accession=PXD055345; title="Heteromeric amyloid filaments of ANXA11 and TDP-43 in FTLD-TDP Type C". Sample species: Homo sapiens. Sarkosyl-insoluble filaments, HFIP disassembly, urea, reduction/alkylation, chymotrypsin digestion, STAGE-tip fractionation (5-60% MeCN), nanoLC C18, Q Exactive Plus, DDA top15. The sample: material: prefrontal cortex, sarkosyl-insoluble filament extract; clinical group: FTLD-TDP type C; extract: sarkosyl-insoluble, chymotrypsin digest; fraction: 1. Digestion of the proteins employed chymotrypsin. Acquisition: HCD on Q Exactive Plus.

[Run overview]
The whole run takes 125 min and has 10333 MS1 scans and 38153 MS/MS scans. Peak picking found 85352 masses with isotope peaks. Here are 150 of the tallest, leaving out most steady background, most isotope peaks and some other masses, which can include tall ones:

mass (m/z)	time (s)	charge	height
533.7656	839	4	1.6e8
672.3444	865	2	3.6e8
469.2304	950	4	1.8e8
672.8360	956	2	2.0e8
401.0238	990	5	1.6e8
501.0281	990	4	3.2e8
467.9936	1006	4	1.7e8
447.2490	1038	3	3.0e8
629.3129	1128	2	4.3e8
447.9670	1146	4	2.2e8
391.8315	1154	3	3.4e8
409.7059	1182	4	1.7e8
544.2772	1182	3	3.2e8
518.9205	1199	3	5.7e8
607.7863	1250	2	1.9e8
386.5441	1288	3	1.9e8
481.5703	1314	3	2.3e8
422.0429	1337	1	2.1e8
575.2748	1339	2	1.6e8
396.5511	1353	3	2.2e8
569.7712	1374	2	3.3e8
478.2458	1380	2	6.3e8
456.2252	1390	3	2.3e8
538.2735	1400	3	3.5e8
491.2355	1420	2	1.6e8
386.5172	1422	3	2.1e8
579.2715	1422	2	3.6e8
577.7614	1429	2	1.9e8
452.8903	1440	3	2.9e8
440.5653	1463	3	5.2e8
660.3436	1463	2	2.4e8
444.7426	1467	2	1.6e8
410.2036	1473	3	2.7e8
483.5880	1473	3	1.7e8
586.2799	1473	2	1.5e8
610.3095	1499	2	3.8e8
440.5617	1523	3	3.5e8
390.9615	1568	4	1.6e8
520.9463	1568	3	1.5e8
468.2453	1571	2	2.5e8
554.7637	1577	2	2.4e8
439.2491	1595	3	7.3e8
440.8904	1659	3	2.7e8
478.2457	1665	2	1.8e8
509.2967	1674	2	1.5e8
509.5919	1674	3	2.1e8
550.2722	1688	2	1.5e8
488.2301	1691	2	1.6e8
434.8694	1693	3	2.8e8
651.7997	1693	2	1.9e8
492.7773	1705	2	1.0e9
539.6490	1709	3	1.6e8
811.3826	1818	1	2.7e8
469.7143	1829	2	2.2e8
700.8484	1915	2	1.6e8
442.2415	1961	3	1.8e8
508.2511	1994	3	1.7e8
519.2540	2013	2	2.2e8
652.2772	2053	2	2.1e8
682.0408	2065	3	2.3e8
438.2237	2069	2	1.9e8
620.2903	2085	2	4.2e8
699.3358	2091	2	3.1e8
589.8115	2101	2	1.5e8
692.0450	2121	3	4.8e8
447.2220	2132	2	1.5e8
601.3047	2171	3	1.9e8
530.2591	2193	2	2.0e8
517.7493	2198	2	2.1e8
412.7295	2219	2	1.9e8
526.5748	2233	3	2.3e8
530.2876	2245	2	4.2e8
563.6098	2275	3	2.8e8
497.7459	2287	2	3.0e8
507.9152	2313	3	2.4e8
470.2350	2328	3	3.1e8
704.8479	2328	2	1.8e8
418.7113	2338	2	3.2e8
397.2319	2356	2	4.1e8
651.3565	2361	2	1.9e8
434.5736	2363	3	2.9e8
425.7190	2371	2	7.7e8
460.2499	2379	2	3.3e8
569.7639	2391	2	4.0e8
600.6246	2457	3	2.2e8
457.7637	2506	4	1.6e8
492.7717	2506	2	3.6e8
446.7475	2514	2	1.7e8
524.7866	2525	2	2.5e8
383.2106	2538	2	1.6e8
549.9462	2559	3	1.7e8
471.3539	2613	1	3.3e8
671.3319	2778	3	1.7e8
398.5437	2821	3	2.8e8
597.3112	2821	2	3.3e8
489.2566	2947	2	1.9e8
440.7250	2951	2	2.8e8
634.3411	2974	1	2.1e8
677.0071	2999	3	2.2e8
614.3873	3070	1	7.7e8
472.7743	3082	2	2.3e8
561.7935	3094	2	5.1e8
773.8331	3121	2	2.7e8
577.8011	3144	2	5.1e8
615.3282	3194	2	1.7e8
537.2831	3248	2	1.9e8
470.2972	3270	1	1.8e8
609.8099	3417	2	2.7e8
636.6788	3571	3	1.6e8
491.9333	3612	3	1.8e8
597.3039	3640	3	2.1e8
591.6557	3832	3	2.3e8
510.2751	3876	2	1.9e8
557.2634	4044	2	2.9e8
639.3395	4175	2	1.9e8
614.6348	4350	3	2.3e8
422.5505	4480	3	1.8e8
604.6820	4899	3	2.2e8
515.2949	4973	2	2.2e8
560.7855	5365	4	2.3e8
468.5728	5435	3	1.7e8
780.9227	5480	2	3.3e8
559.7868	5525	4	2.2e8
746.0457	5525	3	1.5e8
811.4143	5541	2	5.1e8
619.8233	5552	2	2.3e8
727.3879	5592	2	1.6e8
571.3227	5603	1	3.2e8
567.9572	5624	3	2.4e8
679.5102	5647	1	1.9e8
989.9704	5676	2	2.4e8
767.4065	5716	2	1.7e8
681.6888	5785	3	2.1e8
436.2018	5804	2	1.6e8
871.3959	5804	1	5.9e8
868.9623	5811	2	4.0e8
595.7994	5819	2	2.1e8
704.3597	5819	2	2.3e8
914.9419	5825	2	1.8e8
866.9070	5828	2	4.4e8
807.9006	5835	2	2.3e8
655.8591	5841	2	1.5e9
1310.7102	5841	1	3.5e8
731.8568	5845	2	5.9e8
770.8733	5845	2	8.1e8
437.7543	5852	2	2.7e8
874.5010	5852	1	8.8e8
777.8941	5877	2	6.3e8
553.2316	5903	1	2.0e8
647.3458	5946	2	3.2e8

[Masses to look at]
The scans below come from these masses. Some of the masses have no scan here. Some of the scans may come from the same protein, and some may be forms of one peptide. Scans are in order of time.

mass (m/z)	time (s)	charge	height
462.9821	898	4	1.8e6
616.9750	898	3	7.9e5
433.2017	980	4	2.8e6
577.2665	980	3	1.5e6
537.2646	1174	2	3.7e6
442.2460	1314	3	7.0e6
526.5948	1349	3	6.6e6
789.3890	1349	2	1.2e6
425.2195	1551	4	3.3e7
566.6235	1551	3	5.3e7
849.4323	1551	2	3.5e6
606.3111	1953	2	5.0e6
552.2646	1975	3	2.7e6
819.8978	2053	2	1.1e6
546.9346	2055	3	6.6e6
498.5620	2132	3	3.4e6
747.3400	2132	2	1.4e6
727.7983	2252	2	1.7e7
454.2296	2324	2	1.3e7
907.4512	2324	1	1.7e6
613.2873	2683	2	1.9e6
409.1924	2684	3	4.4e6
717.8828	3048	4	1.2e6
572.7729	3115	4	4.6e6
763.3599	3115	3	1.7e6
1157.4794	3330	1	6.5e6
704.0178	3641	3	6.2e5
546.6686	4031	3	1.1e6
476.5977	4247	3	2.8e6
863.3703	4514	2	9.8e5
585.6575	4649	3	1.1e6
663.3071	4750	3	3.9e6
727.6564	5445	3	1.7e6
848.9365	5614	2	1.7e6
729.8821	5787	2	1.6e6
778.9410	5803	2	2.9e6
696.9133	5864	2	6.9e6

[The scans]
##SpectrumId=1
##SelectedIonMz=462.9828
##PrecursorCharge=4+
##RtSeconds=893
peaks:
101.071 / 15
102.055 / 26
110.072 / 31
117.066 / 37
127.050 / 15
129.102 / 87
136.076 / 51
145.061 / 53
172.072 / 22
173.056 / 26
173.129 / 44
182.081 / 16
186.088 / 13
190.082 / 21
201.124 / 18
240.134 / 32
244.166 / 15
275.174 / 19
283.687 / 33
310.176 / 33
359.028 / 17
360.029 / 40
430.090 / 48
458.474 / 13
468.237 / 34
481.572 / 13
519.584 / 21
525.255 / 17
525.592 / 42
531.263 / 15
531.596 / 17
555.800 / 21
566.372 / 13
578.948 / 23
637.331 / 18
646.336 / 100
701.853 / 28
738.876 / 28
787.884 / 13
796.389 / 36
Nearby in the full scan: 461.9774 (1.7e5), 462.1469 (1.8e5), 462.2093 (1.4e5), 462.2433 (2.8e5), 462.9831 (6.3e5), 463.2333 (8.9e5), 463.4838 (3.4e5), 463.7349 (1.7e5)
Fragment assignments:
m/z 182.08: y1 +Y
m/z 310.18: y2 +K
m/z 566.37: y4 +KK
m/z 283.69: y4^2
m/z 646.34: y11^2
m/z 738.88: y13^2 +GQ
m/z 796.39: y14^2 +D
m/z 531.26: y14^3
m/z 145.06: b2 +GS
m/z 275.17: y4-NH3^2
m/z 637.33: y11-H2O^2
m/z 701.85: y12-NH3^2
m/z 787.88: y14-NH3^2
m/z 127.05: b2-H2O
m/z 240.13: b3-H2O
m/z 117.07: a2
m/z 173.06: int(DG)
m/z 173.13: int(SL-CO)
m/z 186.09: int(GQ)
m/z 201.12: int(SL)
m/z 101.07: immonium Q
m/z 102.06: immonium E
m/z 110.07: immonium H
m/z 136.08: immonium Y
m/z 531.60: y14^3 13C
Sequences that fit: {"GSLDGQGSEHTVDKKKY": "90%"}
From: Carbonic anhydrase 2 (CA2, P00918)

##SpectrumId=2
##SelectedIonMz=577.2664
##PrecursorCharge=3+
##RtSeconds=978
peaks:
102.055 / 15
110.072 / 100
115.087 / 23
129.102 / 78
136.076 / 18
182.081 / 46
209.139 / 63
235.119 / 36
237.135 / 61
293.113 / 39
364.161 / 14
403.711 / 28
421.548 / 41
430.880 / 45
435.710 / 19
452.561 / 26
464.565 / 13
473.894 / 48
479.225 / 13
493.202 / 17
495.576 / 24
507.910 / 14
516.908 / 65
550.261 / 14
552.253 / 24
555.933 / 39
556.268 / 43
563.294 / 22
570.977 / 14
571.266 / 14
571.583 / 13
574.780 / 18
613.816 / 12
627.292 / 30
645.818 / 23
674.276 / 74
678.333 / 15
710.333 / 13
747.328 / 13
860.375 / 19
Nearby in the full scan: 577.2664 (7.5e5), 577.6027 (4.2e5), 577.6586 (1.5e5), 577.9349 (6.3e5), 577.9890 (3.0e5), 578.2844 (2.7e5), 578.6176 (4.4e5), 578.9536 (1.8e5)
Fragment assignments:
m/z 182.08: y1 +Y
m/z 674.28: y5
m/z 860.38: y7 +SV
m/z 552.25: y9^2 +DK
m/z 747.33: y12^2 +KM[Oxidation]D
m/z 237.14: b2 +HV
m/z 627.29: b5 +KM[Oxidation]D
m/z 435.71: b7^2 +DK
m/z 479.23: b8^2 +S
m/z 645.82: b11^2 +VPH
m/z 710.33: b12^2 +E
m/z 293.11: y2-H2O
m/z 563.29: b5-CH4SO
m/z 209.14: a2
m/z 555.93: p-CH4SO^3
m/z 571.27: p-H2O^3
m/z 571.58: p-NH3^3
m/z 235.12: int(PH)
m/z 364.16: int(PHE)
m/z 493.20: int(PHEE)
m/z 102.06: immonium E
m/z 110.07: immonium H
m/z 136.08: immonium Y
m/z 556.27: p-CH4SO^3 13C
Sequences that fit: {"HVKM[Oxidation]DDKSVPHEEY": "99%"}
From: Myelin expression factor 2 (MYEF2, Q9P2K5)

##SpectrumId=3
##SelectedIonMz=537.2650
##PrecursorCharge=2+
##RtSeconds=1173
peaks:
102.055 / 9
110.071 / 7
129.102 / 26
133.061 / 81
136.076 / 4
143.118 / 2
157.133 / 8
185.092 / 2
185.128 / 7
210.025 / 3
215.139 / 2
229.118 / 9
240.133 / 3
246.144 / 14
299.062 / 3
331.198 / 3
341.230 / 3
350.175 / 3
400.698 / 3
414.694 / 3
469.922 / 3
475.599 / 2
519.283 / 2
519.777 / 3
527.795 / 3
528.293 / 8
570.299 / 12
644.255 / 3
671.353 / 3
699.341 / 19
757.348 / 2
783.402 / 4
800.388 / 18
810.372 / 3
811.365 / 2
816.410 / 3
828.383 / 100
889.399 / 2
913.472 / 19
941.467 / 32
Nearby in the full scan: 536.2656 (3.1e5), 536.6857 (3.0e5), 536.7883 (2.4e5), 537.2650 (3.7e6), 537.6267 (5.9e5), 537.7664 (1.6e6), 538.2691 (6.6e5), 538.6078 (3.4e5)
Fragment assignments:
m/z 133.06: y1 +N
m/z 246.14: y2 +L
m/z 889.40: y7
m/z 185.13: b2 +AI
m/z 341.23: b3 +R
m/z 570.30: b5 +ND
m/z 699.34: b6 +E
m/z 350.18: b6^2
m/z 828.38: b7 +E
m/z 414.69: b7^2
m/z 941.47: b8 +L
m/z 229.12: y2-NH3
m/z 810.37: b7-H2O
m/z 811.37: b7-NH3
m/z 157.13: a2
m/z 800.39: a7
m/z 913.47: a8
m/z 102.06: immonium E
Sequences that fit: {"AIRNDEELN": "99%"}
From: Histone H2A type 1-C (H2AC6, Q93077) (or a close relative)

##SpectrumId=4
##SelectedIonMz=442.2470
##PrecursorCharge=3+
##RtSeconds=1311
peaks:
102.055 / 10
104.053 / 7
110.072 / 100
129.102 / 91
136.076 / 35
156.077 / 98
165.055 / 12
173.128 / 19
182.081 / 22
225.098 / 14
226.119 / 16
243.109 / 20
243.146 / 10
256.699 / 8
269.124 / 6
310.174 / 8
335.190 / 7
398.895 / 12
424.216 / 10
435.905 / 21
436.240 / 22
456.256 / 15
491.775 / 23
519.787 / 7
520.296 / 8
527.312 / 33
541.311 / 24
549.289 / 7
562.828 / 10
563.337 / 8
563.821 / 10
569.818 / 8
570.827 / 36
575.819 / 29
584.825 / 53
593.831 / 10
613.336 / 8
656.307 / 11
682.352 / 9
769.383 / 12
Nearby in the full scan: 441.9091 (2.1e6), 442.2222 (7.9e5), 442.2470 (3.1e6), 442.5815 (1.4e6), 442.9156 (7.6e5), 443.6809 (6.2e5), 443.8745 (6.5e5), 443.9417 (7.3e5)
Fragment assignments:
m/z 182.08: y1 +Y
m/z 310.17: y2 +K
m/z 424.22: y3 +N
m/z 656.31: y5 +TM
m/z 549.29: y9^2
m/z 613.34: y10^2 +K
m/z 563.34: b10-H2O^2
m/z 563.82: b10-NH3^2
m/z 436.24: p-H2O^3
m/z 102.06: immonium E
m/z 104.05: immonium M
m/z 136.08: immonium Y
Sequences that fit: {"VKKALETMNKY": "99%"}
From: Myelin expression factor 2 (MYEF2, Q9P2K5)

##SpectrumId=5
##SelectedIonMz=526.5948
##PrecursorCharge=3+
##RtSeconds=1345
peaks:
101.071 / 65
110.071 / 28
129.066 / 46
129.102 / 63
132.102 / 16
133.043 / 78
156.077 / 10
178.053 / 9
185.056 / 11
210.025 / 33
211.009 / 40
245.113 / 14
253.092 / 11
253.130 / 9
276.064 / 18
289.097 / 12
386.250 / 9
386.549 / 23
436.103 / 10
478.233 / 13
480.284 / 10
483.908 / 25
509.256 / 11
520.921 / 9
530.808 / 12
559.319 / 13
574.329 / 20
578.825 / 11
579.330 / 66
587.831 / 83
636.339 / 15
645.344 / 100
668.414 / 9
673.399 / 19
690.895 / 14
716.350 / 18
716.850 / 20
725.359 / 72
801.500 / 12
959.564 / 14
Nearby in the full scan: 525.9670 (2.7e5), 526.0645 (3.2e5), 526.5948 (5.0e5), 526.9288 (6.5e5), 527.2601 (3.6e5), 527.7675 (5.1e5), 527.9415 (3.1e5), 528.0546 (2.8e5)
Fragment assignments:
m/z 132.10: y1 +L
m/z 574.33: y5
m/z 673.40: y6 +V
m/z 801.50: y7 +K
m/z 959.56: y9 +GT
m/z 480.28: y9^2
m/z 530.81: y10^2 +T
m/z 559.32: y11^2 +G
m/z 587.83: y12^2 +G
m/z 645.34: y13^2 +D
m/z 725.36: y14^2 +C[Carbamidomethyl]
m/z 483.91: y14^3
m/z 129.07: b2 +GA
m/z 289.10: b3 +C[Carbamidomethyl]
m/z 578.83: y12-H2O^2
m/z 636.34: y13-H2O^2
m/z 716.35: y14-H2O^2
m/z 716.85: y14-NH3^2
m/z 101.07: a2
m/z 520.92: p-NH3^3
m/z 276.06: int(C[Carbamidomethyl]D)
m/z 133.04: immonium C(cam)
Sequences that fit: {"GAC[Carbamidomethyl]DGGTGTKVRQGTL": "99%"}
From: Midkine (MDK, P21741)

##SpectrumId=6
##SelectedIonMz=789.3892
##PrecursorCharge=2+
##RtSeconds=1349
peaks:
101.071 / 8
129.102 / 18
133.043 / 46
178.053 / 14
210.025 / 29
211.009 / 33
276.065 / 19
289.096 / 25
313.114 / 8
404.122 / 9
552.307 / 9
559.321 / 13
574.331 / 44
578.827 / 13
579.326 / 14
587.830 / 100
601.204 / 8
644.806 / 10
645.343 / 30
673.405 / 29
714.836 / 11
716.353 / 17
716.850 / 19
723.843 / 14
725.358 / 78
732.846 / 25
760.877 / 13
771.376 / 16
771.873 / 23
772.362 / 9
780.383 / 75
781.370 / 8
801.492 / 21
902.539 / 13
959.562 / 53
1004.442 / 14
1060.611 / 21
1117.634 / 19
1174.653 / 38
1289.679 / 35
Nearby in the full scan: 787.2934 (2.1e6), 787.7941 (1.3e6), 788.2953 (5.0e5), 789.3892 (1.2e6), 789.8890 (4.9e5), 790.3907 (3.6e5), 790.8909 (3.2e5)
Same neutral mass as scan 5, in a different charge state and at about the same time. The peaks in common include that scan's b3, y5, y7, y9, y11^2, y12^2, y13^2 and y14^2.
Fragment assignments:
m/z 574.33: y5
m/z 801.49: y7 +KV
m/z 902.54: y8 +T
m/z 959.56: y9 +G
m/z 1060.61: y10 +T
m/z 1117.63: y11 +G
m/z 559.32: y11^2
m/z 1174.65: y12 +G
m/z 587.83: y12^2
m/z 1289.68: y13 +D
m/z 645.34: y13^2
m/z 725.36: y14^2 +C[Carbamidomethyl]
m/z 760.88: y15^2 +A
m/z 289.10: b3 +GAC[Carbamidomethyl]
m/z 404.12: b4 +D
m/z 1004.44: b11
m/z 644.81: b13^2 +RQ
m/z 723.84: b15^2 +GT
m/z 578.83: y12-H2O^2
m/z 716.35: y14-H2O^2
m/z 716.85: y14-NH3^2
m/z 601.20: b7-H2O
m/z 714.84: b15-H2O^2
m/z 101.07: a2
m/z 780.38: p-H2O^2
m/z 276.07: int(C[Carbamidomethyl]D)
m/z 133.04: immonium C(cam)
m/z 579.33: y12-H2O^2 13C
Sequences that fit: {"GAC[Carbamidomethyl]DGGTGTKVRQGTL": "99%"}
From: Midkine (MDK, P21741)

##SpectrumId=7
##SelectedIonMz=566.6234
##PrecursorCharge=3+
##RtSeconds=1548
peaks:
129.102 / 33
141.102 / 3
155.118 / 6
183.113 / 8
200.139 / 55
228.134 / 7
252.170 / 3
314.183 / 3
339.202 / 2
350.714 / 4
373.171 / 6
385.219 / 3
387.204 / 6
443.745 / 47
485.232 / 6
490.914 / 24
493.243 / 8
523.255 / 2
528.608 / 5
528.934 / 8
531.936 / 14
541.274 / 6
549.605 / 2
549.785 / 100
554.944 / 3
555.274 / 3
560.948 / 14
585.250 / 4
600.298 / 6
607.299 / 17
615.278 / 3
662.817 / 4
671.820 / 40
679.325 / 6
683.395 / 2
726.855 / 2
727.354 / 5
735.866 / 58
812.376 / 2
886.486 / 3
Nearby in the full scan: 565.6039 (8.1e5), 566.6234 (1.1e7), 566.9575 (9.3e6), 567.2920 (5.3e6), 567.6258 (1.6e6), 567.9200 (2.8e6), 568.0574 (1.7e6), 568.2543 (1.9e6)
Fragment assignments:
m/z 350.71: y6^2
m/z 886.49: y8 +GE
m/z 443.75: y8^2
m/z 549.79: y10^2 +PD
m/z 607.30: y11^2 +D
m/z 671.82: y12^2 +E
m/z 735.87: y13^2 +K
m/z 490.91: y13^3
m/z 528.61: y14^3 +I
m/z 228.13: b2 +NI
m/z 600.30: b5 +KED
m/z 812.38: b7 +PD
m/z 683.40: y6-NH3
m/z 541.27: y10-NH3^2
m/z 662.82: y12-H2O^2
m/z 726.86: y13-H2O^2
m/z 727.35: y13-NH3^2
m/z 339.20: b3-NH3
m/z 200.14: a2
m/z 560.95: p-NH3^3
m/z 373.17: int(KED)
Sequences that fit: {"NIKEDPDGENARRAL": "90%"}
From: Myelin expression factor 2 (MYEF2, Q9P2K5)

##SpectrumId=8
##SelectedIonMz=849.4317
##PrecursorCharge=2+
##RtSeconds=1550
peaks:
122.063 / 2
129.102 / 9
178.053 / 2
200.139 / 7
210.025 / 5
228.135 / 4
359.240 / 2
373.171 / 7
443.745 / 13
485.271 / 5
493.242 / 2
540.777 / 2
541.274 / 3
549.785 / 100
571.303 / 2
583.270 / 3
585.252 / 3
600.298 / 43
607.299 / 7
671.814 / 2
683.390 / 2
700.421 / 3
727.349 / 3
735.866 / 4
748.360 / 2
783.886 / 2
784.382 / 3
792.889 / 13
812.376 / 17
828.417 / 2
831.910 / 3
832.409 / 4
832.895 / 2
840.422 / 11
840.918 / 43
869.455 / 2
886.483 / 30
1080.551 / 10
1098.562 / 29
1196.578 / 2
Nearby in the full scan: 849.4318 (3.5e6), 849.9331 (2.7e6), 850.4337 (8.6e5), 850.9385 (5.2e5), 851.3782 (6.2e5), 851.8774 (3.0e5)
Same neutral mass as scan 7, in a different charge state and at about the same time. The peaks in common include scan 7's b5, b7, y8, y8^2, y10^2, y11^2, y12^2 and y13^2.
Fragment assignments:
m/z 359.24: y3 +RAL
m/z 700.42: y6 +NAR
m/z 886.48: y8 +GE
m/z 443.75: y8^2
m/z 1098.56: y10 +PD
m/z 549.79: y10^2
m/z 607.30: y11^2 +D
m/z 671.81: y12^2 +E
m/z 735.87: y13^2 +K
m/z 228.14: b2 +NI
m/z 485.27: b4 +KE
m/z 600.30: b5 +D
m/z 812.38: b7 +PD
m/z 748.36: b13^2
m/z 783.89: b14^2 +A
m/z 683.39: y6-NH3
m/z 869.46: y8-NH3
m/z 1080.55: y10-H2O
m/z 540.78: y10-H2O^2
m/z 541.27: y10-NH3^2
m/z 727.35: y13-NH3^2
m/z 583.27: b5-NH3
m/z 200.14: a2
m/z 784.38: a7
m/z 840.42: p-H2O^2
m/z 840.92: p-NH3^2
m/z 373.17: int(KED)
Sequences that fit: {"NIKEDPDGENARRAL": "99%"}
From: Myelin expression factor 2 (MYEF2, Q9P2K5)

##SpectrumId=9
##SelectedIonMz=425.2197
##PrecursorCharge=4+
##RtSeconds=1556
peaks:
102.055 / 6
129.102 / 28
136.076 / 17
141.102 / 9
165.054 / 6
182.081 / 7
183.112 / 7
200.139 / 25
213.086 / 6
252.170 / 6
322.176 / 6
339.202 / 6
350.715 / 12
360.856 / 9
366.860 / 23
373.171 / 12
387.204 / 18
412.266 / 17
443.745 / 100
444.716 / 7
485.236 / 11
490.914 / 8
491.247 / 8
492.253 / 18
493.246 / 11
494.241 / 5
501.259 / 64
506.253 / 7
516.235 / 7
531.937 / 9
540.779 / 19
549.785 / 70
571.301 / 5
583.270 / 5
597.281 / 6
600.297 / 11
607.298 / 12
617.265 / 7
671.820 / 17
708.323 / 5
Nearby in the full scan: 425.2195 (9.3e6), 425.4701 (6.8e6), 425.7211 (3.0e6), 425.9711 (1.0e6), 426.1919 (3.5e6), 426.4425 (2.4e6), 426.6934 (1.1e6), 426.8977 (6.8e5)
Same neutral mass as scan 8, in a different charge state and at about the same time. Recurring here: scan 8's b5, y8^2, y10^2, y11^2 and y12^2.
Fragment assignments:
m/z 350.72: y6^2
m/z 443.75: y8^2 +GE
m/z 501.26: y9^2 +D
m/z 549.79: y10^2 +P
m/z 366.86: y10^3
m/z 607.30: y11^2 +D
m/z 671.82: y12^2 +E
m/z 490.91: y13^3 +K
m/z 600.30: b5
m/z 492.25: y9-H2O^2
m/z 540.78: y10-H2O^2
m/z 339.20: b3-NH3
m/z 583.27: b5-NH3
m/z 200.14: a2
m/z 213.09: int(DP)
m/z 373.17: int(KED)
m/z 102.06: immonium E
m/z 491.25: y13^3 13C
Sequences that fit: {"NIKEDPDGENARRAL": "99%"}
From: Myelin expression factor 2 (MYEF2, Q9P2K5)

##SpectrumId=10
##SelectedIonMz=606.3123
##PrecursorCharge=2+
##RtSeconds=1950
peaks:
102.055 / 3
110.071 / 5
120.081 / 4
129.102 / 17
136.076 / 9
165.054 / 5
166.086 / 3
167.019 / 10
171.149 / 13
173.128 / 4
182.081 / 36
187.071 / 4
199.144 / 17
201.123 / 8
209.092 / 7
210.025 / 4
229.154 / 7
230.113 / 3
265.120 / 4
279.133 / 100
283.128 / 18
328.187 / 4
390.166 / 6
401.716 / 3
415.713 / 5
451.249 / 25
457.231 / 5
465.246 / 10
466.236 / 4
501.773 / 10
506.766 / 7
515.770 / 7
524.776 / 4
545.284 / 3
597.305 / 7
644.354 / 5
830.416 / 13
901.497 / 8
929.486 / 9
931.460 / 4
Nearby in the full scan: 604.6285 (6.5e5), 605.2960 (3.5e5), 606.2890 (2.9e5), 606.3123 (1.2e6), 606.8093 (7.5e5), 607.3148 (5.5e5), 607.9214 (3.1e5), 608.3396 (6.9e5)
Fragment assignments:
m/z 182.08: y1 +Y
m/z 283.13: y2 +T
m/z 545.28: b4
m/z 644.35: b5 +V
m/z 830.42: b7 +GE
m/z 415.71: b7^2
m/z 929.49: b8 +V
m/z 465.25: b8^2
m/z 515.77: b9^2 +T
m/z 265.12: y2-H2O
m/z 506.77: b9-H2O^2
m/z 597.31: p-H2O^2
m/z 102.06: immonium E
m/z 136.08: immonium Y
Sequences that fit: {"MREKVGEVTY": "85%"}
From: Myelin expression factor 2 (MYEF2, Q9P2K5)

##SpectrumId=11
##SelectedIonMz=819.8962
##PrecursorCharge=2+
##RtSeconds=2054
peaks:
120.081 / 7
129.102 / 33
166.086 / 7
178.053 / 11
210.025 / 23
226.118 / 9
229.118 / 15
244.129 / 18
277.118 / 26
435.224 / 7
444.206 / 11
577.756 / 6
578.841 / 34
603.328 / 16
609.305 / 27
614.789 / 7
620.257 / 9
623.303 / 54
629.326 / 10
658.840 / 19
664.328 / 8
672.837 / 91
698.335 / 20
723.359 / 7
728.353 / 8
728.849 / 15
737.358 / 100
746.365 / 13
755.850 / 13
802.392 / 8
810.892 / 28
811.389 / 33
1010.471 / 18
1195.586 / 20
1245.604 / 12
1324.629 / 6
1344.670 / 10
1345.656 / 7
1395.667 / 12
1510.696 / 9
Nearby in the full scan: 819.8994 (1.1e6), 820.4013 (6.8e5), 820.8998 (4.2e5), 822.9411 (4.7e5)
Fragment assignments:
m/z 166.09: y1 +F
m/z 1010.47: y9
m/z 1195.59: y11 +GK
m/z 1324.63: y12 +E
m/z 1395.67: y13 +A
m/z 698.34: y13^2
m/z 1510.70: y14 +D
m/z 755.85: y14^2
m/z 244.13: b2 +KD
m/z 444.21: b4 +AE
m/z 629.33: b6 +GK
m/z 1245.60: b12
m/z 623.30: b12^2
m/z 1344.67: b13 +V
m/z 672.84: b13^2
m/z 737.36: b14^2 +E
m/z 277.12: y2-H2O
m/z 226.12: b2-H2O
m/z 614.79: b12-NH3^2
m/z 664.33: b13-NH3^2
m/z 728.35: b14-H2O^2
m/z 728.85: b14-NH3^2
m/z 810.89: p-H2O^2
m/z 811.39: p-NH3^2
m/z 229.12: int(VE)
m/z 120.08: immonium F
Sequences that fit: {"KDAEGKSRGC[Carbamidomethyl]GVVEF": "99%"}
From: Myelin expression factor 2 (MYEF2, Q9P2K5)

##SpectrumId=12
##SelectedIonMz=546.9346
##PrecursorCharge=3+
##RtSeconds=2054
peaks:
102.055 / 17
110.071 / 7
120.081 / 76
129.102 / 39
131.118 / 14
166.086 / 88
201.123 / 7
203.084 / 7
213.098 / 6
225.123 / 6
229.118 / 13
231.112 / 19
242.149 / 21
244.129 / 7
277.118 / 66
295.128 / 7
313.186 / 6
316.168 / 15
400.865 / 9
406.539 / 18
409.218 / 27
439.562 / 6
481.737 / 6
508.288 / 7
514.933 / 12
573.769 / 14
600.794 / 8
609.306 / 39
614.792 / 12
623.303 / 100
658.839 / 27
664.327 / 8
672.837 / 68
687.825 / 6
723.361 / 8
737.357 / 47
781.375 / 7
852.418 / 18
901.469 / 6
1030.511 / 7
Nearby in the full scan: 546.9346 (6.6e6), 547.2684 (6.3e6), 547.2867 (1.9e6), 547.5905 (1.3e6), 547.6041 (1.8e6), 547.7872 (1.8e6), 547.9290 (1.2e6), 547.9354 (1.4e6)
The same neutral mass as scan 11, at another charge and at about the same time. The peaks in common include that scan's b2, b12^2, b13^2, b14^2 and y1.
Fragment assignments:
m/z 166.09: y1 +F
m/z 295.13: y2 +E
m/z 244.13: b2 +KD
m/z 573.77: b11^2
m/z 623.30: b12^2 +V
m/z 672.84: b13^2 +V
m/z 737.36: b14^2 +E
m/z 277.12: y2-H2O
m/z 614.79: b12-NH3^2
m/z 664.33: b13-NH3^2
m/z 201.12: int(VE-CO)
m/z 229.12: int(VE)
m/z 102.06: immonium E
m/z 120.08: immonium F
Sequences that fit: {"KDAEGKSRGC[Carbamidomethyl]GVVEF": "90%"}
From: Myelin expression factor 2 (MYEF2, Q9P2K5)

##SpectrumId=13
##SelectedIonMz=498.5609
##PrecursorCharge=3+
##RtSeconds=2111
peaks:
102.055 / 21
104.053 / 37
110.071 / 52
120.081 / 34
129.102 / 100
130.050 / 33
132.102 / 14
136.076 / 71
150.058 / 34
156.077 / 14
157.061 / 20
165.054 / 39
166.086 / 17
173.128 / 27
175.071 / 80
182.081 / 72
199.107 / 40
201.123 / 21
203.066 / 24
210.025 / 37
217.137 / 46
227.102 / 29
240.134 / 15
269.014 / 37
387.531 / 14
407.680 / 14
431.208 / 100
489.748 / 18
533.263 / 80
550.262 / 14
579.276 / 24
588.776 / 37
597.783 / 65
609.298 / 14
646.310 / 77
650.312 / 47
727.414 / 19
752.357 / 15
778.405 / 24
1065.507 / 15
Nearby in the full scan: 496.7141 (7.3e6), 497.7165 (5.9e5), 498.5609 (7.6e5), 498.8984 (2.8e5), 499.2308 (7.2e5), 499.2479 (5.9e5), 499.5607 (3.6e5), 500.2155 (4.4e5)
Fragment assignments:
m/z 150.06: y1 +M
m/z 579.28: y4 +C[Carbamidomethyl]RI
m/z 650.31: y5 +A
m/z 778.41: y6 +K
m/z 489.75: y8^2 +AE
m/z 1065.51: y9 +S
m/z 533.26: y9^2
m/z 597.78: y10^2 +E
m/z 646.31: y11^2 +P
m/z 431.21: y11^3
m/z 203.07: b2 +DS
m/z 588.78: y10-H2O^2
m/z 175.07: a2
m/z 102.06: immonium E
m/z 104.05: immonium M
Sequences that fit: {"DSPESAEKAC[Carbamidomethyl]RIM": "99%"}
From: Myelin expression factor 2 (MYEF2, Q9P2K5)

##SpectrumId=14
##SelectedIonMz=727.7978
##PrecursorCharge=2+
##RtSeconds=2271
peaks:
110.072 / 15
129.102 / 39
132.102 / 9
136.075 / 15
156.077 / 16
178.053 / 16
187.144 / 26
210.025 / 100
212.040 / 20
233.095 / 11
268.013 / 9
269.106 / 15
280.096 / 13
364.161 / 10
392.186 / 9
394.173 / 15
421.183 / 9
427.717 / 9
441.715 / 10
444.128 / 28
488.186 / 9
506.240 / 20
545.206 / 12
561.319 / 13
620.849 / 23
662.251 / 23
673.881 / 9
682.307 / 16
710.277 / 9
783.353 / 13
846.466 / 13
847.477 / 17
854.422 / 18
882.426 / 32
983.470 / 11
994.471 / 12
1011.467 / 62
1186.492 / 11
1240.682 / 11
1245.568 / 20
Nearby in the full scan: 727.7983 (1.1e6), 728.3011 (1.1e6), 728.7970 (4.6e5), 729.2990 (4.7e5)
Fragment assignments: nothing assigned
Sequences that fit: none found

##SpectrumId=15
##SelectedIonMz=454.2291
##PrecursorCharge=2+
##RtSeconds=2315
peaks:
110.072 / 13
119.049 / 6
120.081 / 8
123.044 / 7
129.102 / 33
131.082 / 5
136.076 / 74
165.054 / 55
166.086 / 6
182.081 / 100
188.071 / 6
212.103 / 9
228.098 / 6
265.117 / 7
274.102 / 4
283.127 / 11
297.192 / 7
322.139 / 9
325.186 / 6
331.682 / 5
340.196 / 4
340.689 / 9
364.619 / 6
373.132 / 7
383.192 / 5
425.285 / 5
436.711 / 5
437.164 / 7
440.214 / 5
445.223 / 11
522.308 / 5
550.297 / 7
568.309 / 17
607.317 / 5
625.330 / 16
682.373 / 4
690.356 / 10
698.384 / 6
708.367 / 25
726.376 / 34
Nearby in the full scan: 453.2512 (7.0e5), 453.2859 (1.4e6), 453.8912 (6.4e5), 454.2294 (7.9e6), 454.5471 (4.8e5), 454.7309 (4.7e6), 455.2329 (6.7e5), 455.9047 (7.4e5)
Fragment assignments:
m/z 182.08: y1 +Y
m/z 283.13: y2 +T
m/z 340.20: b4
m/z 568.31: b6 +LD
m/z 625.33: b7 +G
m/z 726.38: b8 +T
m/z 265.12: y2-H2O
m/z 322.14: y3-H2O
m/z 437.16: y4-H2O
m/z 550.30: b6-H2O
m/z 607.32: b7-H2O
m/z 708.37: b8-H2O
m/z 698.38: a8
m/z 445.22: p-H2O^2
m/z 212.10: int(GGP)
m/z 274.10: int(DGT)
m/z 325.19: int(GGPL)
m/z 383.19: int(GPLD)
m/z 136.08: immonium Y
Sequences that fit: {"KGGPLDGTY": "99%"}
From: Carbonic anhydrase 2 (CA2, P00918)

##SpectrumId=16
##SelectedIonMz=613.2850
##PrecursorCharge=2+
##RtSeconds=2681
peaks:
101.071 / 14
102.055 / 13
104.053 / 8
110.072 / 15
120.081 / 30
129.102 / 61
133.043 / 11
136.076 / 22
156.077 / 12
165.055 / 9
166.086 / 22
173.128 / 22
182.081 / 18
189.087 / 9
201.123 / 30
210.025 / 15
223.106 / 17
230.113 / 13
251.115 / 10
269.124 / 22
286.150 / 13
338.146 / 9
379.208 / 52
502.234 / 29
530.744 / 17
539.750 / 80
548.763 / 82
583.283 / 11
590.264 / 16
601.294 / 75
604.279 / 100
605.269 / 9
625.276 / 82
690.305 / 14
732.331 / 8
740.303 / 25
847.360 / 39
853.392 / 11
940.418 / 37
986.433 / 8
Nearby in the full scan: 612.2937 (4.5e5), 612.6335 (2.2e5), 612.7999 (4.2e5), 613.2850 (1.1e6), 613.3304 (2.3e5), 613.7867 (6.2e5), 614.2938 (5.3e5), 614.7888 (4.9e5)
Fragment assignments:
m/z 166.09: y1 +F
m/z 223.11: y2 +G
m/z 379.21: y3 +R
m/z 625.28: y5 +MD
m/z 740.30: y6 +D
m/z 853.39: y7 +I
m/z 940.42: y8 +S
m/z 548.76: y9^2 +R
m/z 286.15: b2 +ER
m/z 601.29: b5 +SID
m/z 732.33: b6 +M
m/z 847.36: b7 +D
m/z 502.23: b8^2 +R
m/z 530.74: b9^2 +G
m/z 269.12: b2-NH3
m/z 583.28: b5-H2O
m/z 986.43: b8-NH3
m/z 102.06: a1
m/z 604.28: p-H2O^2
m/z 173.13: int(SI-CO)
m/z 201.12: int(SI)
m/z 104.05: immonium M
m/z 120.08: immonium F
Sequences that fit: {"ERSIDMDRGF": "99%"}
From: Myelin expression factor 2 (MYEF2, Q9P2K5)

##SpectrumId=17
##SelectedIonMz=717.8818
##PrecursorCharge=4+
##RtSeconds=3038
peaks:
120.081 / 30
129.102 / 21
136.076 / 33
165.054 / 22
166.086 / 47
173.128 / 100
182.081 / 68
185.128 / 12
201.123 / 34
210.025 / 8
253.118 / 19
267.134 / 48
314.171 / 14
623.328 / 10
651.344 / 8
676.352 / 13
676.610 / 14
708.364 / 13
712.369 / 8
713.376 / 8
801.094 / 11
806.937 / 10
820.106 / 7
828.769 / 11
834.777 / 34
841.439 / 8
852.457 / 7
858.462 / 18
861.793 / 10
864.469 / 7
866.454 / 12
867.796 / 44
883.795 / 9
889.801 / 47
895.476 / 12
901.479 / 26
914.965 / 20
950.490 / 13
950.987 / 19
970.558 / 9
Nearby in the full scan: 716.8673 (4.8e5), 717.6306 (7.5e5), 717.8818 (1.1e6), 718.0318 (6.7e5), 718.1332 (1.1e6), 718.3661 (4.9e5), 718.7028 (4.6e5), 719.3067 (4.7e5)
Fragment assignments:
m/z 166.09: y1 +F
m/z 267.13: y2 +T
m/z 889.80: y25^3
m/z 201.12: b2 +SI
m/z 864.47: b16^2
m/z 801.09: b23^3
m/z 834.78: b24^3 +T
m/z 867.80: b25^3 +V
m/z 901.48: b26^3 +T
m/z 173.13: a2
m/z 713.38: p-NH3^4
m/z 185.13: int(IA)
m/z 120.08: immonium F
Sequences that fit: {"SIAGTVKRADIKEDKDGKSRGMGTVTF isolated at M+1": "60%"}
From: Myelin expression factor 2 (MYEF2, Q9P2K5), if the peptide is right

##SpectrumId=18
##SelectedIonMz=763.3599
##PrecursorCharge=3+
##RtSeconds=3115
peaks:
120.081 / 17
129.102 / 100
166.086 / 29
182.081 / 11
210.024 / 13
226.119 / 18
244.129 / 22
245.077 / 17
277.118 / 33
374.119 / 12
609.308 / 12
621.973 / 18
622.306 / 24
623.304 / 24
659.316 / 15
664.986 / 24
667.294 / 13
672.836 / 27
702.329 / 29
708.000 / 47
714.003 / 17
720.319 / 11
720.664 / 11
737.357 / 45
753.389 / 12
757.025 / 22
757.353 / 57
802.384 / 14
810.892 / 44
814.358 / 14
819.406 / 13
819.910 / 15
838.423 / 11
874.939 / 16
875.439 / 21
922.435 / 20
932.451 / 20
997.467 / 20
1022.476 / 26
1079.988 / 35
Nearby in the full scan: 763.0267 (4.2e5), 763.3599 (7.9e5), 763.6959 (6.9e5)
Fragment assignments:
m/z 166.09: y1 +F
m/z 667.29: y5
m/z 814.36: y6 +F
m/z 922.44: y16^2
m/z 1022.48: y18^2 +AE
m/z 1079.99: y19^2 +D
m/z 244.13: b2 +KD
m/z 623.30: b12^2
m/z 672.84: b13^2 +V
m/z 737.36: b14^2 +E
m/z 810.89: b15^2 +F
m/z 874.94: b16^2 +K
m/z 932.45: b17^2 +D
m/z 277.12: y2-H2O
m/z 226.12: b2-H2O
m/z 802.38: b15-NH3^2
m/z 757.03: p-H2O^3
m/z 757.35: p-NH3^3
m/z 245.08: int(DE)
m/z 374.12: int(DEE)
m/z 120.08: immonium F
m/z 875.44: b16^2 13C
Sequences that fit: {"KDAEGKSRGC[Carbamidomethyl]GVVEFKDEEF isolated at M+1": "99%"}
From: Myelin expression factor 2 (MYEF2, Q9P2K5)

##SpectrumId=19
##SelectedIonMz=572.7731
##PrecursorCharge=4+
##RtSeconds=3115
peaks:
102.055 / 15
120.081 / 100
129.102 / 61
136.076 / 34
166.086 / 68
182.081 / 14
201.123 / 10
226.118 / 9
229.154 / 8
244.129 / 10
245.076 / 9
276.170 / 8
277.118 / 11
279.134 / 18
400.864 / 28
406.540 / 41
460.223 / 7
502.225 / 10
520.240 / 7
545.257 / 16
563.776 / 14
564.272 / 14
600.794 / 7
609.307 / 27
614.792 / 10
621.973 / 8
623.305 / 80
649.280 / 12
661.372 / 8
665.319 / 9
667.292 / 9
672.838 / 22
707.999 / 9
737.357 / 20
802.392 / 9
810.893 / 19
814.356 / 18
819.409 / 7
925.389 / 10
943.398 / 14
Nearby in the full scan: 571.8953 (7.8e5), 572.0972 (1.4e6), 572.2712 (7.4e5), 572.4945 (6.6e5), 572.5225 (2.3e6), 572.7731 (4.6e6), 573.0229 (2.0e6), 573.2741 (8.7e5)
Fragment assignments:
m/z 166.09: y1 +F
m/z 667.29: y5
m/z 814.36: y6 +F
m/z 943.40: y7 +E
m/z 244.13: b2 +KD
m/z 545.26: b10^2
m/z 623.31: b12^2 +GV
m/z 672.84: b13^2 +V
m/z 737.36: b14^2 +E
m/z 810.89: b15^2 +F
m/z 621.97: b17^3 +KD
m/z 708.00: b19^3 +EE
m/z 277.12: y2-H2O
m/z 649.28: y5-H2O
m/z 925.39: y7-H2O
m/z 226.12: b2-H2O
m/z 614.79: b12-NH3^2
m/z 245.08: int(DE)
m/z 276.17: int(FK)
m/z 520.24: int(EFKD)
m/z 102.06: immonium E
m/z 120.08: immonium F
Sequences that fit: {"KDAEGKSRGC[Carbamidomethyl]GVVEFKDEEF isolated at M+1": "90%"}
From: Myelin expression factor 2 (MYEF2, Q9P2K5)

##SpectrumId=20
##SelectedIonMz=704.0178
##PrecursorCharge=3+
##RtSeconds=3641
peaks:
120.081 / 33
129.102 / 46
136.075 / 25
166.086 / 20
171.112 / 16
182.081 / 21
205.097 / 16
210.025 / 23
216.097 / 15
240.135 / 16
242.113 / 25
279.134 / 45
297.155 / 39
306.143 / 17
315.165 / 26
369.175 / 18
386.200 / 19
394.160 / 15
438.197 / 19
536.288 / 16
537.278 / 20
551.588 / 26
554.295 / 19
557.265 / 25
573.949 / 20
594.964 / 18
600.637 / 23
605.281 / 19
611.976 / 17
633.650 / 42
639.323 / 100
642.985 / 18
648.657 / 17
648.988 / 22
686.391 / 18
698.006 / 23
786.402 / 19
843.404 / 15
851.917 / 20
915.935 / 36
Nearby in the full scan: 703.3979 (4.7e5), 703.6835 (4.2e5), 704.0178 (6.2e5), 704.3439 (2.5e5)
Fragment assignments:
m/z 166.09: y1 +F
m/z 242.11: b3 +SGP
m/z 851.92: b17^2
m/z 915.94: b18^2 +Q
m/z 843.40: b17-NH3^2
m/z 698.01: p-NH3^3
m/z 120.08: immonium F
Sequences that fit: {"SGPMGSGMRERIGSKGNQIF isolated at M+1": "60%"}
From: Myelin expression factor 2 (MYEF2, Q9P2K5), if the peptide is right

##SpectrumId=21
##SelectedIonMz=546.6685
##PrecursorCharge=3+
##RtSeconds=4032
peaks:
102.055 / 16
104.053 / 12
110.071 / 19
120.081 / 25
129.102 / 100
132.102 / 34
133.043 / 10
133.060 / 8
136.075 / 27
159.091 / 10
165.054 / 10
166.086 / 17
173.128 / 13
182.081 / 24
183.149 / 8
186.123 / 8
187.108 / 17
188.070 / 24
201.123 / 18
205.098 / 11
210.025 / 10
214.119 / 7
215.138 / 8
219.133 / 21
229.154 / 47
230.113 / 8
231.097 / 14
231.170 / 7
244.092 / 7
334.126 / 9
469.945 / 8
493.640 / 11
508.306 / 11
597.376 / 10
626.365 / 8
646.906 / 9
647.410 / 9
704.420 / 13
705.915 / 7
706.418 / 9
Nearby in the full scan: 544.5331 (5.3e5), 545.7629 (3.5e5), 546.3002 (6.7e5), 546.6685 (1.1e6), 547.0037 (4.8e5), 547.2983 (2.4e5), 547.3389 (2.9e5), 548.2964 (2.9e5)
Fragment assignments:
m/z 132.10: y1 +L
m/z 231.17: y2 +V
m/z 705.92: y14^2
m/z 597.38: b12^2
m/z 646.91: b13^2 +V
m/z 704.42: b14^2 +D
m/z 647.41: b13^2 13C
m/z 706.42: y14^2 13C
Sequences that fit: {"KVGSAKPGLQKVVDVL": "90%"}
From: Carbonic anhydrase 2 (CA2, P00918)

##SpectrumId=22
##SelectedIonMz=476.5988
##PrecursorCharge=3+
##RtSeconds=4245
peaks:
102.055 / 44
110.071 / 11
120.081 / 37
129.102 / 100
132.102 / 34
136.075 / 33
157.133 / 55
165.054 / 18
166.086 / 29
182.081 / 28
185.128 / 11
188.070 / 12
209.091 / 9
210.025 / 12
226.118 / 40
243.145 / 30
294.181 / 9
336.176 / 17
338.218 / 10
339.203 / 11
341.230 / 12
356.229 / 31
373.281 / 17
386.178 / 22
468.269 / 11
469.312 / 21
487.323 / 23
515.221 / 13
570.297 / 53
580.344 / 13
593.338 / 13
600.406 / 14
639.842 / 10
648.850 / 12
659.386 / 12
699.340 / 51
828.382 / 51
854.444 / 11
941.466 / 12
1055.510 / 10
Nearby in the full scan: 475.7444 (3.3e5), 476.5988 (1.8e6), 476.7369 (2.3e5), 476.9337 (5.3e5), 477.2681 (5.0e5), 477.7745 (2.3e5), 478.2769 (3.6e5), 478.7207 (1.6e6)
Relative to scan 3, the neutral mass is about 354.26 Da heavier. The peaks in common include scan 3's b2, b3, b5, b6, b7 and b8. Shifted by that mass: scan 3's y1 to 487.32 (y4 here), y2 to 600.41 (y5 here).
Fragment assignments:
m/z 132.10: y1 +L
m/z 373.28: y3 +KL
m/z 487.32: y4 +N
m/z 600.41: y5 +L
m/z 185.13: b2 +AI
m/z 341.23: b3 +R
m/z 570.30: b5 +ND
m/z 699.34: b6 +E
m/z 828.38: b7 +E
m/z 941.47: b8 +L
m/z 1055.51: b9 +N
m/z 648.85: b11^2 +KL
m/z 469.31: y4-H2O
m/z 639.84: b11-H2O^2
m/z 157.13: a2
m/z 243.15: int(NK)
m/z 356.23: int(LNK)
m/z 386.18: int(RND)
m/z 515.22: int(RNDE)
m/z 102.06: immonium E
Sequences that fit: {"AIRNDEELNKLL": "99%"}
From: Histone H2A type 1-C (H2AC6, Q93077) (or a close relative)

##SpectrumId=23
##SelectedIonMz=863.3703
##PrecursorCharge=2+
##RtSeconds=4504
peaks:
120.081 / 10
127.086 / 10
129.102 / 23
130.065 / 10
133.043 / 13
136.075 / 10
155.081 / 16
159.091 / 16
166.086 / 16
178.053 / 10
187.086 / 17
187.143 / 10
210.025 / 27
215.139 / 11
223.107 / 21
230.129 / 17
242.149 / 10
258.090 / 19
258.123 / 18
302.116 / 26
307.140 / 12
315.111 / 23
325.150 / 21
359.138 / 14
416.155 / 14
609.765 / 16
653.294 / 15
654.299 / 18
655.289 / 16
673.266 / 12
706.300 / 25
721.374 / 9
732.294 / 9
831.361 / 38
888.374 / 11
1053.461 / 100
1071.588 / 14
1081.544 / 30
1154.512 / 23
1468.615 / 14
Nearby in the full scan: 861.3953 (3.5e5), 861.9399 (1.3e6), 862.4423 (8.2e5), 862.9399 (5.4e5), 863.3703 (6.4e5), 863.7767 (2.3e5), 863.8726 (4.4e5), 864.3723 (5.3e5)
Fragment assignments:
m/z 166.09: y1 +F
m/z 223.11: y2 +G
m/z 1053.46: y10
m/z 1154.51: y11 +T
m/z 706.30: y13^2 +PC[Carbamidomethyl]
m/z 1468.62: y14 +G
m/z 258.12: b2 +AW
m/z 230.13: a2
m/z 315.11: int(GPC[Carbamidomethyl])
m/z 359.14: int(PC[Carbamidomethyl]T)
m/z 120.08: immonium F
m/z 133.04: immonium C(cam)
m/z 159.09: immonium W
Sequences that fit: {"AWGPC[Carbamidomethyl]TPSSKDC[Carbamidomethyl]GVGF": "90%"}
From: Midkine (MDK, P21741)

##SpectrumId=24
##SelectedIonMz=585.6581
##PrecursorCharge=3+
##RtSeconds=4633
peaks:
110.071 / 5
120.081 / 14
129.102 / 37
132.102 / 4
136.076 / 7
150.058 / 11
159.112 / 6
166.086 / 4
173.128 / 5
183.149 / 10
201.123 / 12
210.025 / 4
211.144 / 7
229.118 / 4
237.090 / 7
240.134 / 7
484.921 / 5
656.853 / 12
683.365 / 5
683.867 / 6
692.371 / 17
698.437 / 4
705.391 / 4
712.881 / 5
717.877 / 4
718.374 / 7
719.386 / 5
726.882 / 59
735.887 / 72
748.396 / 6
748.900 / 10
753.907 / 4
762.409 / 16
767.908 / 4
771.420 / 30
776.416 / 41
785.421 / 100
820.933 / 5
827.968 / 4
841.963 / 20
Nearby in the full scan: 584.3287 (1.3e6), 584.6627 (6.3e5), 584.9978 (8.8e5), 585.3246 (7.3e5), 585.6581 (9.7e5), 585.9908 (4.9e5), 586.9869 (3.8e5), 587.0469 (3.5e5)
Fragment assignments: nothing assigned
Sequences that fit: not identified

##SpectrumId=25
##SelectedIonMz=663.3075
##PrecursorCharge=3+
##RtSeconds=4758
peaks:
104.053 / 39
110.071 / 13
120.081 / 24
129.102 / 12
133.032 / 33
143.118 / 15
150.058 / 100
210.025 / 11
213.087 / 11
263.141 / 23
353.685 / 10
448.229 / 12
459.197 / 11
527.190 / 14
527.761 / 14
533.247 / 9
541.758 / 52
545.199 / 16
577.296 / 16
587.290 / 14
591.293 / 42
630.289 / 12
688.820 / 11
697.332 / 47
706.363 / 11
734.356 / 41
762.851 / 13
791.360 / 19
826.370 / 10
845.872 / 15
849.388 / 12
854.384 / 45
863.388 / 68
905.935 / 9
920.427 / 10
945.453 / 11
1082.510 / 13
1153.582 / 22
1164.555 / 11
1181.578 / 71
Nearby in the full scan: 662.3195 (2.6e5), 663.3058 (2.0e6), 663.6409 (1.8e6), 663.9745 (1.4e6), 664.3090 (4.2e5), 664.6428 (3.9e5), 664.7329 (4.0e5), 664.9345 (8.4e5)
Fragment assignments:
m/z 150.06: y1 +M
m/z 263.14: y2 +L
m/z 587.29: b6
m/z 734.36: b7 +F
m/z 945.45: b10 +PGG
m/z 1082.51: b11 +H
m/z 541.76: b11^2
m/z 1181.58: b12 +V
m/z 591.29: b12^2
m/z 697.33: b14^2 +PD
m/z 762.85: b15^2 +M
m/z 791.36: b16^2 +G
m/z 863.39: b18^2 +SG
m/z 533.25: b11-NH3^2
m/z 1164.56: b12-NH3
m/z 688.82: b14-NH3^2
m/z 826.37: b17-NH3^2
m/z 854.38: b18-H2O^2
m/z 706.36: a7
m/z 1153.58: a12
m/z 213.09: int(PD)
m/z 448.23: int(PGGHV)
m/z 545.20: int(PDMGSG)
m/z 104.05: immonium M
m/z 110.07: immonium H
m/z 120.08: immonium F
Sequences that fit: {"QRTGGSFPGGHVPDMGSGLM": "99%"}
From: Myelin expression factor 2 (MYEF2, Q9P2K5)

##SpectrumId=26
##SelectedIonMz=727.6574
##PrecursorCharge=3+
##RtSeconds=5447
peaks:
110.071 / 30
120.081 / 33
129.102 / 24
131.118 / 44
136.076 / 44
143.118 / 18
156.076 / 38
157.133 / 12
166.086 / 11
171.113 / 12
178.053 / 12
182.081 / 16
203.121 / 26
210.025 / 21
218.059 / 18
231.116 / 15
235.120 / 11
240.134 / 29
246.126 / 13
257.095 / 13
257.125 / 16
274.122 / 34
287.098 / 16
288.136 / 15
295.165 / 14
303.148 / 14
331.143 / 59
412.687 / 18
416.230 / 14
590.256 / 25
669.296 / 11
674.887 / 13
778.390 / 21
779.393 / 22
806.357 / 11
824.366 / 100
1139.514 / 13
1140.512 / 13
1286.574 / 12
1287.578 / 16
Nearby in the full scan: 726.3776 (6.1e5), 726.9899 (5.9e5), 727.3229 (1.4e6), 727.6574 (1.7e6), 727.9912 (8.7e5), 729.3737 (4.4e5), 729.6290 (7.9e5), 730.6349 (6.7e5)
Fragment assignments: nothing assigned
Sequences that fit: no confident match

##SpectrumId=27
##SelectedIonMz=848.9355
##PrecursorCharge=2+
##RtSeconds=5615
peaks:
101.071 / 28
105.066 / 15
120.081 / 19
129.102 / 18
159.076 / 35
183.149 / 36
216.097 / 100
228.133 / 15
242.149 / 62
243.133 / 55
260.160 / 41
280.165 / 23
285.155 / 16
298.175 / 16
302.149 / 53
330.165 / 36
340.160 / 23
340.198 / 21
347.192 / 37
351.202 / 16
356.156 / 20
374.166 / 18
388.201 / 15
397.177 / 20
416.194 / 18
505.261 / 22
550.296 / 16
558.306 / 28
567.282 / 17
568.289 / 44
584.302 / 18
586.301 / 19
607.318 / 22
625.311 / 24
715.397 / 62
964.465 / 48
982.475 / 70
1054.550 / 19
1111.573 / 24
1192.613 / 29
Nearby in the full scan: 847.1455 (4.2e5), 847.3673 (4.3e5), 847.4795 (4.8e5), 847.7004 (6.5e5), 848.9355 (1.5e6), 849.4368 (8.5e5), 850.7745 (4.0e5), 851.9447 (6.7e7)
Fragment assignments:
m/z 260.16: y2 +QL
m/z 347.19: y3 +S
m/z 505.26: y5 +SA
m/z 715.40: y7 +PI
m/z 1054.55: y11
m/z 1111.57: y12 +G
m/z 228.13: b3 +GGI
m/z 285.16: b4 +G
m/z 416.19: b5 +M
m/z 586.30: b7 +GL
m/z 982.48: b12
m/z 1192.61: b14 +PI
m/z 242.15: y2-H2O
m/z 243.13: y2-NH3
m/z 330.17: y3-NH3
m/z 568.29: b7-H2O
m/z 625.31: b8-H2O
m/z 964.47: b12-H2O
m/z 388.20: a5
m/z 558.31: a7
m/z 159.08: int(SA)
m/z 216.10: int(SQ)
m/z 280.17: int(PIS-H2O)
m/z 298.18: int(PIS)
m/z 340.16: int(PGGQ)
m/z 374.17: int(SASQ)
m/z 550.30: int(PGGQPI)
m/z 584.30: int(PISASQ)
m/z 101.07: immonium Q
Sequences that fit: {"GGIGMGLGPGGQPISASQL": "99%"}
From: Myelin expression factor 2 (MYEF2, Q9P2K5)

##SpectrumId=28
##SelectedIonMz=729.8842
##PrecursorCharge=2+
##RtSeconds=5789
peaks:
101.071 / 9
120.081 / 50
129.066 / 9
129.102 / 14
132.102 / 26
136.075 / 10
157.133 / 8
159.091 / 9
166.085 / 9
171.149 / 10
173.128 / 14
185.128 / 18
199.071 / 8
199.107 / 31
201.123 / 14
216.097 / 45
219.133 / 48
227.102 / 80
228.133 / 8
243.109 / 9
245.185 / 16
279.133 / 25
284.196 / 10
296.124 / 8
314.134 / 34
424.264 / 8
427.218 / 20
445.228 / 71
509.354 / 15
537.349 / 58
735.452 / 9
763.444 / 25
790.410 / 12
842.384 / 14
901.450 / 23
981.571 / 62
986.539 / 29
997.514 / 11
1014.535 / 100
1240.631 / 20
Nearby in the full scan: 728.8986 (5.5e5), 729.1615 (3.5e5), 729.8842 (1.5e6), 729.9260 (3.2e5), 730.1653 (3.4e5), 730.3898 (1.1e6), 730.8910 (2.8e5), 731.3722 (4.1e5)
Fragment assignments:
m/z 132.10: y1 +L
m/z 219.13: y2 +S
m/z 445.23: y4 +PE
m/z 981.57: y9
m/z 216.10: b2 +TN
m/z 901.45: b8
m/z 1014.54: b9 +L
m/z 1240.63: b11 +PE
m/z 201.12: y2-H2O
m/z 427.22: y4-H2O
m/z 199.07: b2-NH3
m/z 997.51: b9-NH3
m/z 986.54: a9
m/z 199.11: int(PE-CO)
m/z 227.10: int(PE)
m/z 284.20: int(GLL)
m/z 296.12: int(PES-H2O)
m/z 314.13: int(PES)
m/z 424.26: int(PRGL)
m/z 537.35: int(PRGLL)
m/z 120.08: immonium F
Sequences that fit: {"TNFDPRGLLPESL": "99%"}
From: Carbonic anhydrase 2 (CA2, P00918)

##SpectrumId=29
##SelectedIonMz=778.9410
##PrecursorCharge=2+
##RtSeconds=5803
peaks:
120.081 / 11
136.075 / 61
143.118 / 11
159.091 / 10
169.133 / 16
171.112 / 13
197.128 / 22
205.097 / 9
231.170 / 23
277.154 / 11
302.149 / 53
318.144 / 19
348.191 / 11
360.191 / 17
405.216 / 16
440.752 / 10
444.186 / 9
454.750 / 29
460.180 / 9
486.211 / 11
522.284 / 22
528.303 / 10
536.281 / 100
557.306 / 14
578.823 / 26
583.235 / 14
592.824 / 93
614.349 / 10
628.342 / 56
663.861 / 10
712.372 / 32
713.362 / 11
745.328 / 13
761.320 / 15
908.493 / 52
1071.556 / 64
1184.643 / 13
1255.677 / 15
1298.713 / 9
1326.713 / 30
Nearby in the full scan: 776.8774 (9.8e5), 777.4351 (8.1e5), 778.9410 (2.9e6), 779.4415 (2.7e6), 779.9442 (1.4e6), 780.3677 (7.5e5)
Fragment assignments:
m/z 231.17: y2 +VL
m/z 712.37: b8
m/z 405.22: b9^2 +P
m/z 908.49: b10 +V
m/z 454.75: b10^2
m/z 1071.56: b11 +Y
m/z 536.28: b11^2
m/z 1184.64: b12 +L
m/z 592.82: b12^2
m/z 1255.68: b13 +A
m/z 628.34: b13^2
m/z 1326.71: b14 +A
m/z 663.86: b14^2
m/z 1298.71: a14
m/z 143.12: int(AV-CO)
m/z 169.13: int(PV-CO)
m/z 171.11: int(AV)
m/z 197.13: int(PV)
m/z 277.15: int(YL)
m/z 348.19: int(YLA)
m/z 360.19: int(PVY)
m/z 136.08: immonium Y
Sequences that fit: {"AERVGAGAPVYLAAVL": "90%"}
From: Histone H2A type 1-C (H2AC6, Q93077) (or a close relative)

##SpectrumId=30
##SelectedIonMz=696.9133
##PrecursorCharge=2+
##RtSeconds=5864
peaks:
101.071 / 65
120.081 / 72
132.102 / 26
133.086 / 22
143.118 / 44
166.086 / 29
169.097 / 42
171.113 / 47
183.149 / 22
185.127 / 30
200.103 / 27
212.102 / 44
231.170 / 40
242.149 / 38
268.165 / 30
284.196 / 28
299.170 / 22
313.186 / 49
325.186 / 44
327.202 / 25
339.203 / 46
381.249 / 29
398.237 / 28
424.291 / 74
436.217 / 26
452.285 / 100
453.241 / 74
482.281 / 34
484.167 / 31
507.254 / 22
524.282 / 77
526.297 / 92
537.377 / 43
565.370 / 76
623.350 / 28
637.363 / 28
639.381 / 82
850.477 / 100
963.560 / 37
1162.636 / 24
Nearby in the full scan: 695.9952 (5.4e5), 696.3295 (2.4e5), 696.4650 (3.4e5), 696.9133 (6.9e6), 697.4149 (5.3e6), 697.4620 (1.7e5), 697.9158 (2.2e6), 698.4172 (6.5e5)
Fragment assignments:
m/z 132.10: y1 +L
m/z 231.17: y2 +V
m/z 185.13: b2 +IA
m/z 313.19: b3 +Q
m/z 526.30: b6 +GGV
m/z 639.38: b7 +L
m/z 850.48: b9 +PN
m/z 963.56: b10 +I
m/z 284.20: y3-H2O
m/z 299.17: int(QAV)
m/z 325.19: int(LPN)
m/z 327.20: int(GGVL)
m/z 453.24: int(PNIQ)
m/z 524.28: int(PNIQA)
m/z 623.35: int(PNIQAV)
m/z 101.07: immonium Q
Sequences that fit: {"IAQGGVLPNIQAVL": "99%"}
From: Histone H2A type 1-C (H2AC6, Q93077) (or a close relative)

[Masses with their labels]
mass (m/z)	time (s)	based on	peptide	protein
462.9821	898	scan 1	GSLDGQGSEHTVDKKKY	CA2
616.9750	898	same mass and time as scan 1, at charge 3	GSLDGQGSEHTVDKKKY	CA2
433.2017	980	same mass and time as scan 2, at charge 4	HVKM[Oxidation]DDKSVPHEEY	MYEF2
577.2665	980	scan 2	HVKM[Oxidation]DDKSVPHEEY	MYEF2
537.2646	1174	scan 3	AIRNDEELN	H2AC6 (or a close relative)
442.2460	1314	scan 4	VKKALETMNKY	MYEF2
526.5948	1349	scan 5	GAC[Carbamidomethyl]DGGTGTKVRQGTL	MDK
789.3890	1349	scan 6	GAC[Carbamidomethyl]DGGTGTKVRQGTL	MDK
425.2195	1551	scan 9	NIKEDPDGENARRAL	MYEF2
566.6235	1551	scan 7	NIKEDPDGENARRAL	MYEF2
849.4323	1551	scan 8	NIKEDPDGENARRAL	MYEF2
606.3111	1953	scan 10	MREKVGEVTY	MYEF2
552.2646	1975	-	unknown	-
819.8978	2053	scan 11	KDAEGKSRGC[Carbamidomethyl]GVVEF	MYEF2
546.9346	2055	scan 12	KDAEGKSRGC[Carbamidomethyl]GVVEF	MYEF2
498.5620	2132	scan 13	DSPESAEKAC[Carbamidomethyl]RIM	MYEF2
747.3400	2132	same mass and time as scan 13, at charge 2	DSPESAEKAC[Carbamidomethyl]RIM	MYEF2
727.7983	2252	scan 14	unknown	-
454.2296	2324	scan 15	KGGPLDGTY	CA2
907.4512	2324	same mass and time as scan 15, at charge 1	KGGPLDGTY	CA2
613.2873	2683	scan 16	ERSIDMDRGF	MYEF2
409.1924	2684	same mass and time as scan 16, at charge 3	ERSIDMDRGF	MYEF2
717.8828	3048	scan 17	SIAGTVKRADIKEDKDGKSRGMGTVTF isolated at M+1 (uncertain)	MYEF2, if the peptide is right
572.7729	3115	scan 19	KDAEGKSRGC[Carbamidomethyl]GVVEFKDEEF isolated at M+1	MYEF2
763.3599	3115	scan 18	KDAEGKSRGC[Carbamidomethyl]GVVEFKDEEF isolated at M+1	MYEF2
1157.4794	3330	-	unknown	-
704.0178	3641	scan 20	SGPMGSGMRERIGSKGNQIF isolated at M+1 (uncertain)	MYEF2, if the peptide is right
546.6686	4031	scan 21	KVGSAKPGLQKVVDVL	CA2
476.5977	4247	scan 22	AIRNDEELNKLL	H2AC6 (or a close relative)
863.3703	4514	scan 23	AWGPC[Carbamidomethyl]TPSSKDC[Carbamidomethyl]GVGF	MDK
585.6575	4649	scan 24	unknown	-
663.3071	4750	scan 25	QRTGGSFPGGHVPDMGSGLM	MYEF2
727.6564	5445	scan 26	unknown	-
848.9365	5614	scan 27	GGIGMGLGPGGQPISASQL	MYEF2
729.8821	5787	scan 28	TNFDPRGLLPESL	CA2
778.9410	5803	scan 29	AERVGAGAPVYLAAVL	H2AC6 (or a close relative)
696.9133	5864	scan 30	IAQGGVLPNIQAVL	H2AC6 (or a close relative)

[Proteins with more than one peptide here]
- Scans 1, 15, 21 and 28: 4 peptides of Carbonic anhydrase 2 (CA2, P00918). These scans cover residues 80-88, 98-114, 148-163 and 176-188 of its 260 residues.
- Scans 2, 4, 7, 8, 9, 10, 11, 12, 13, 16, 18, 19, 25 and 27: 10 peptides of Myelin expression factor 2 (MYEF2, Q9P2K5). These scans cover residues 120-129, 134-164, 172-206, 304-317, 332-350, 496-505 and 570-582 of its 600 residues. Scans 17 and 20 may belong here too.
- Scans 3, 22, 29 and 30: 4 peptides of Histone H2A type 1-C (H2AC6, Q93077). These scans cover residues 41-56, 87-98 and 103-116 of its 130 residues. Each could also come from a close relative.
- Scans 5, 6 and 23: 2 peptides of Midkine (MDK, P21741). These scans cover residues 41-56 and 92-107 of its 143 residues.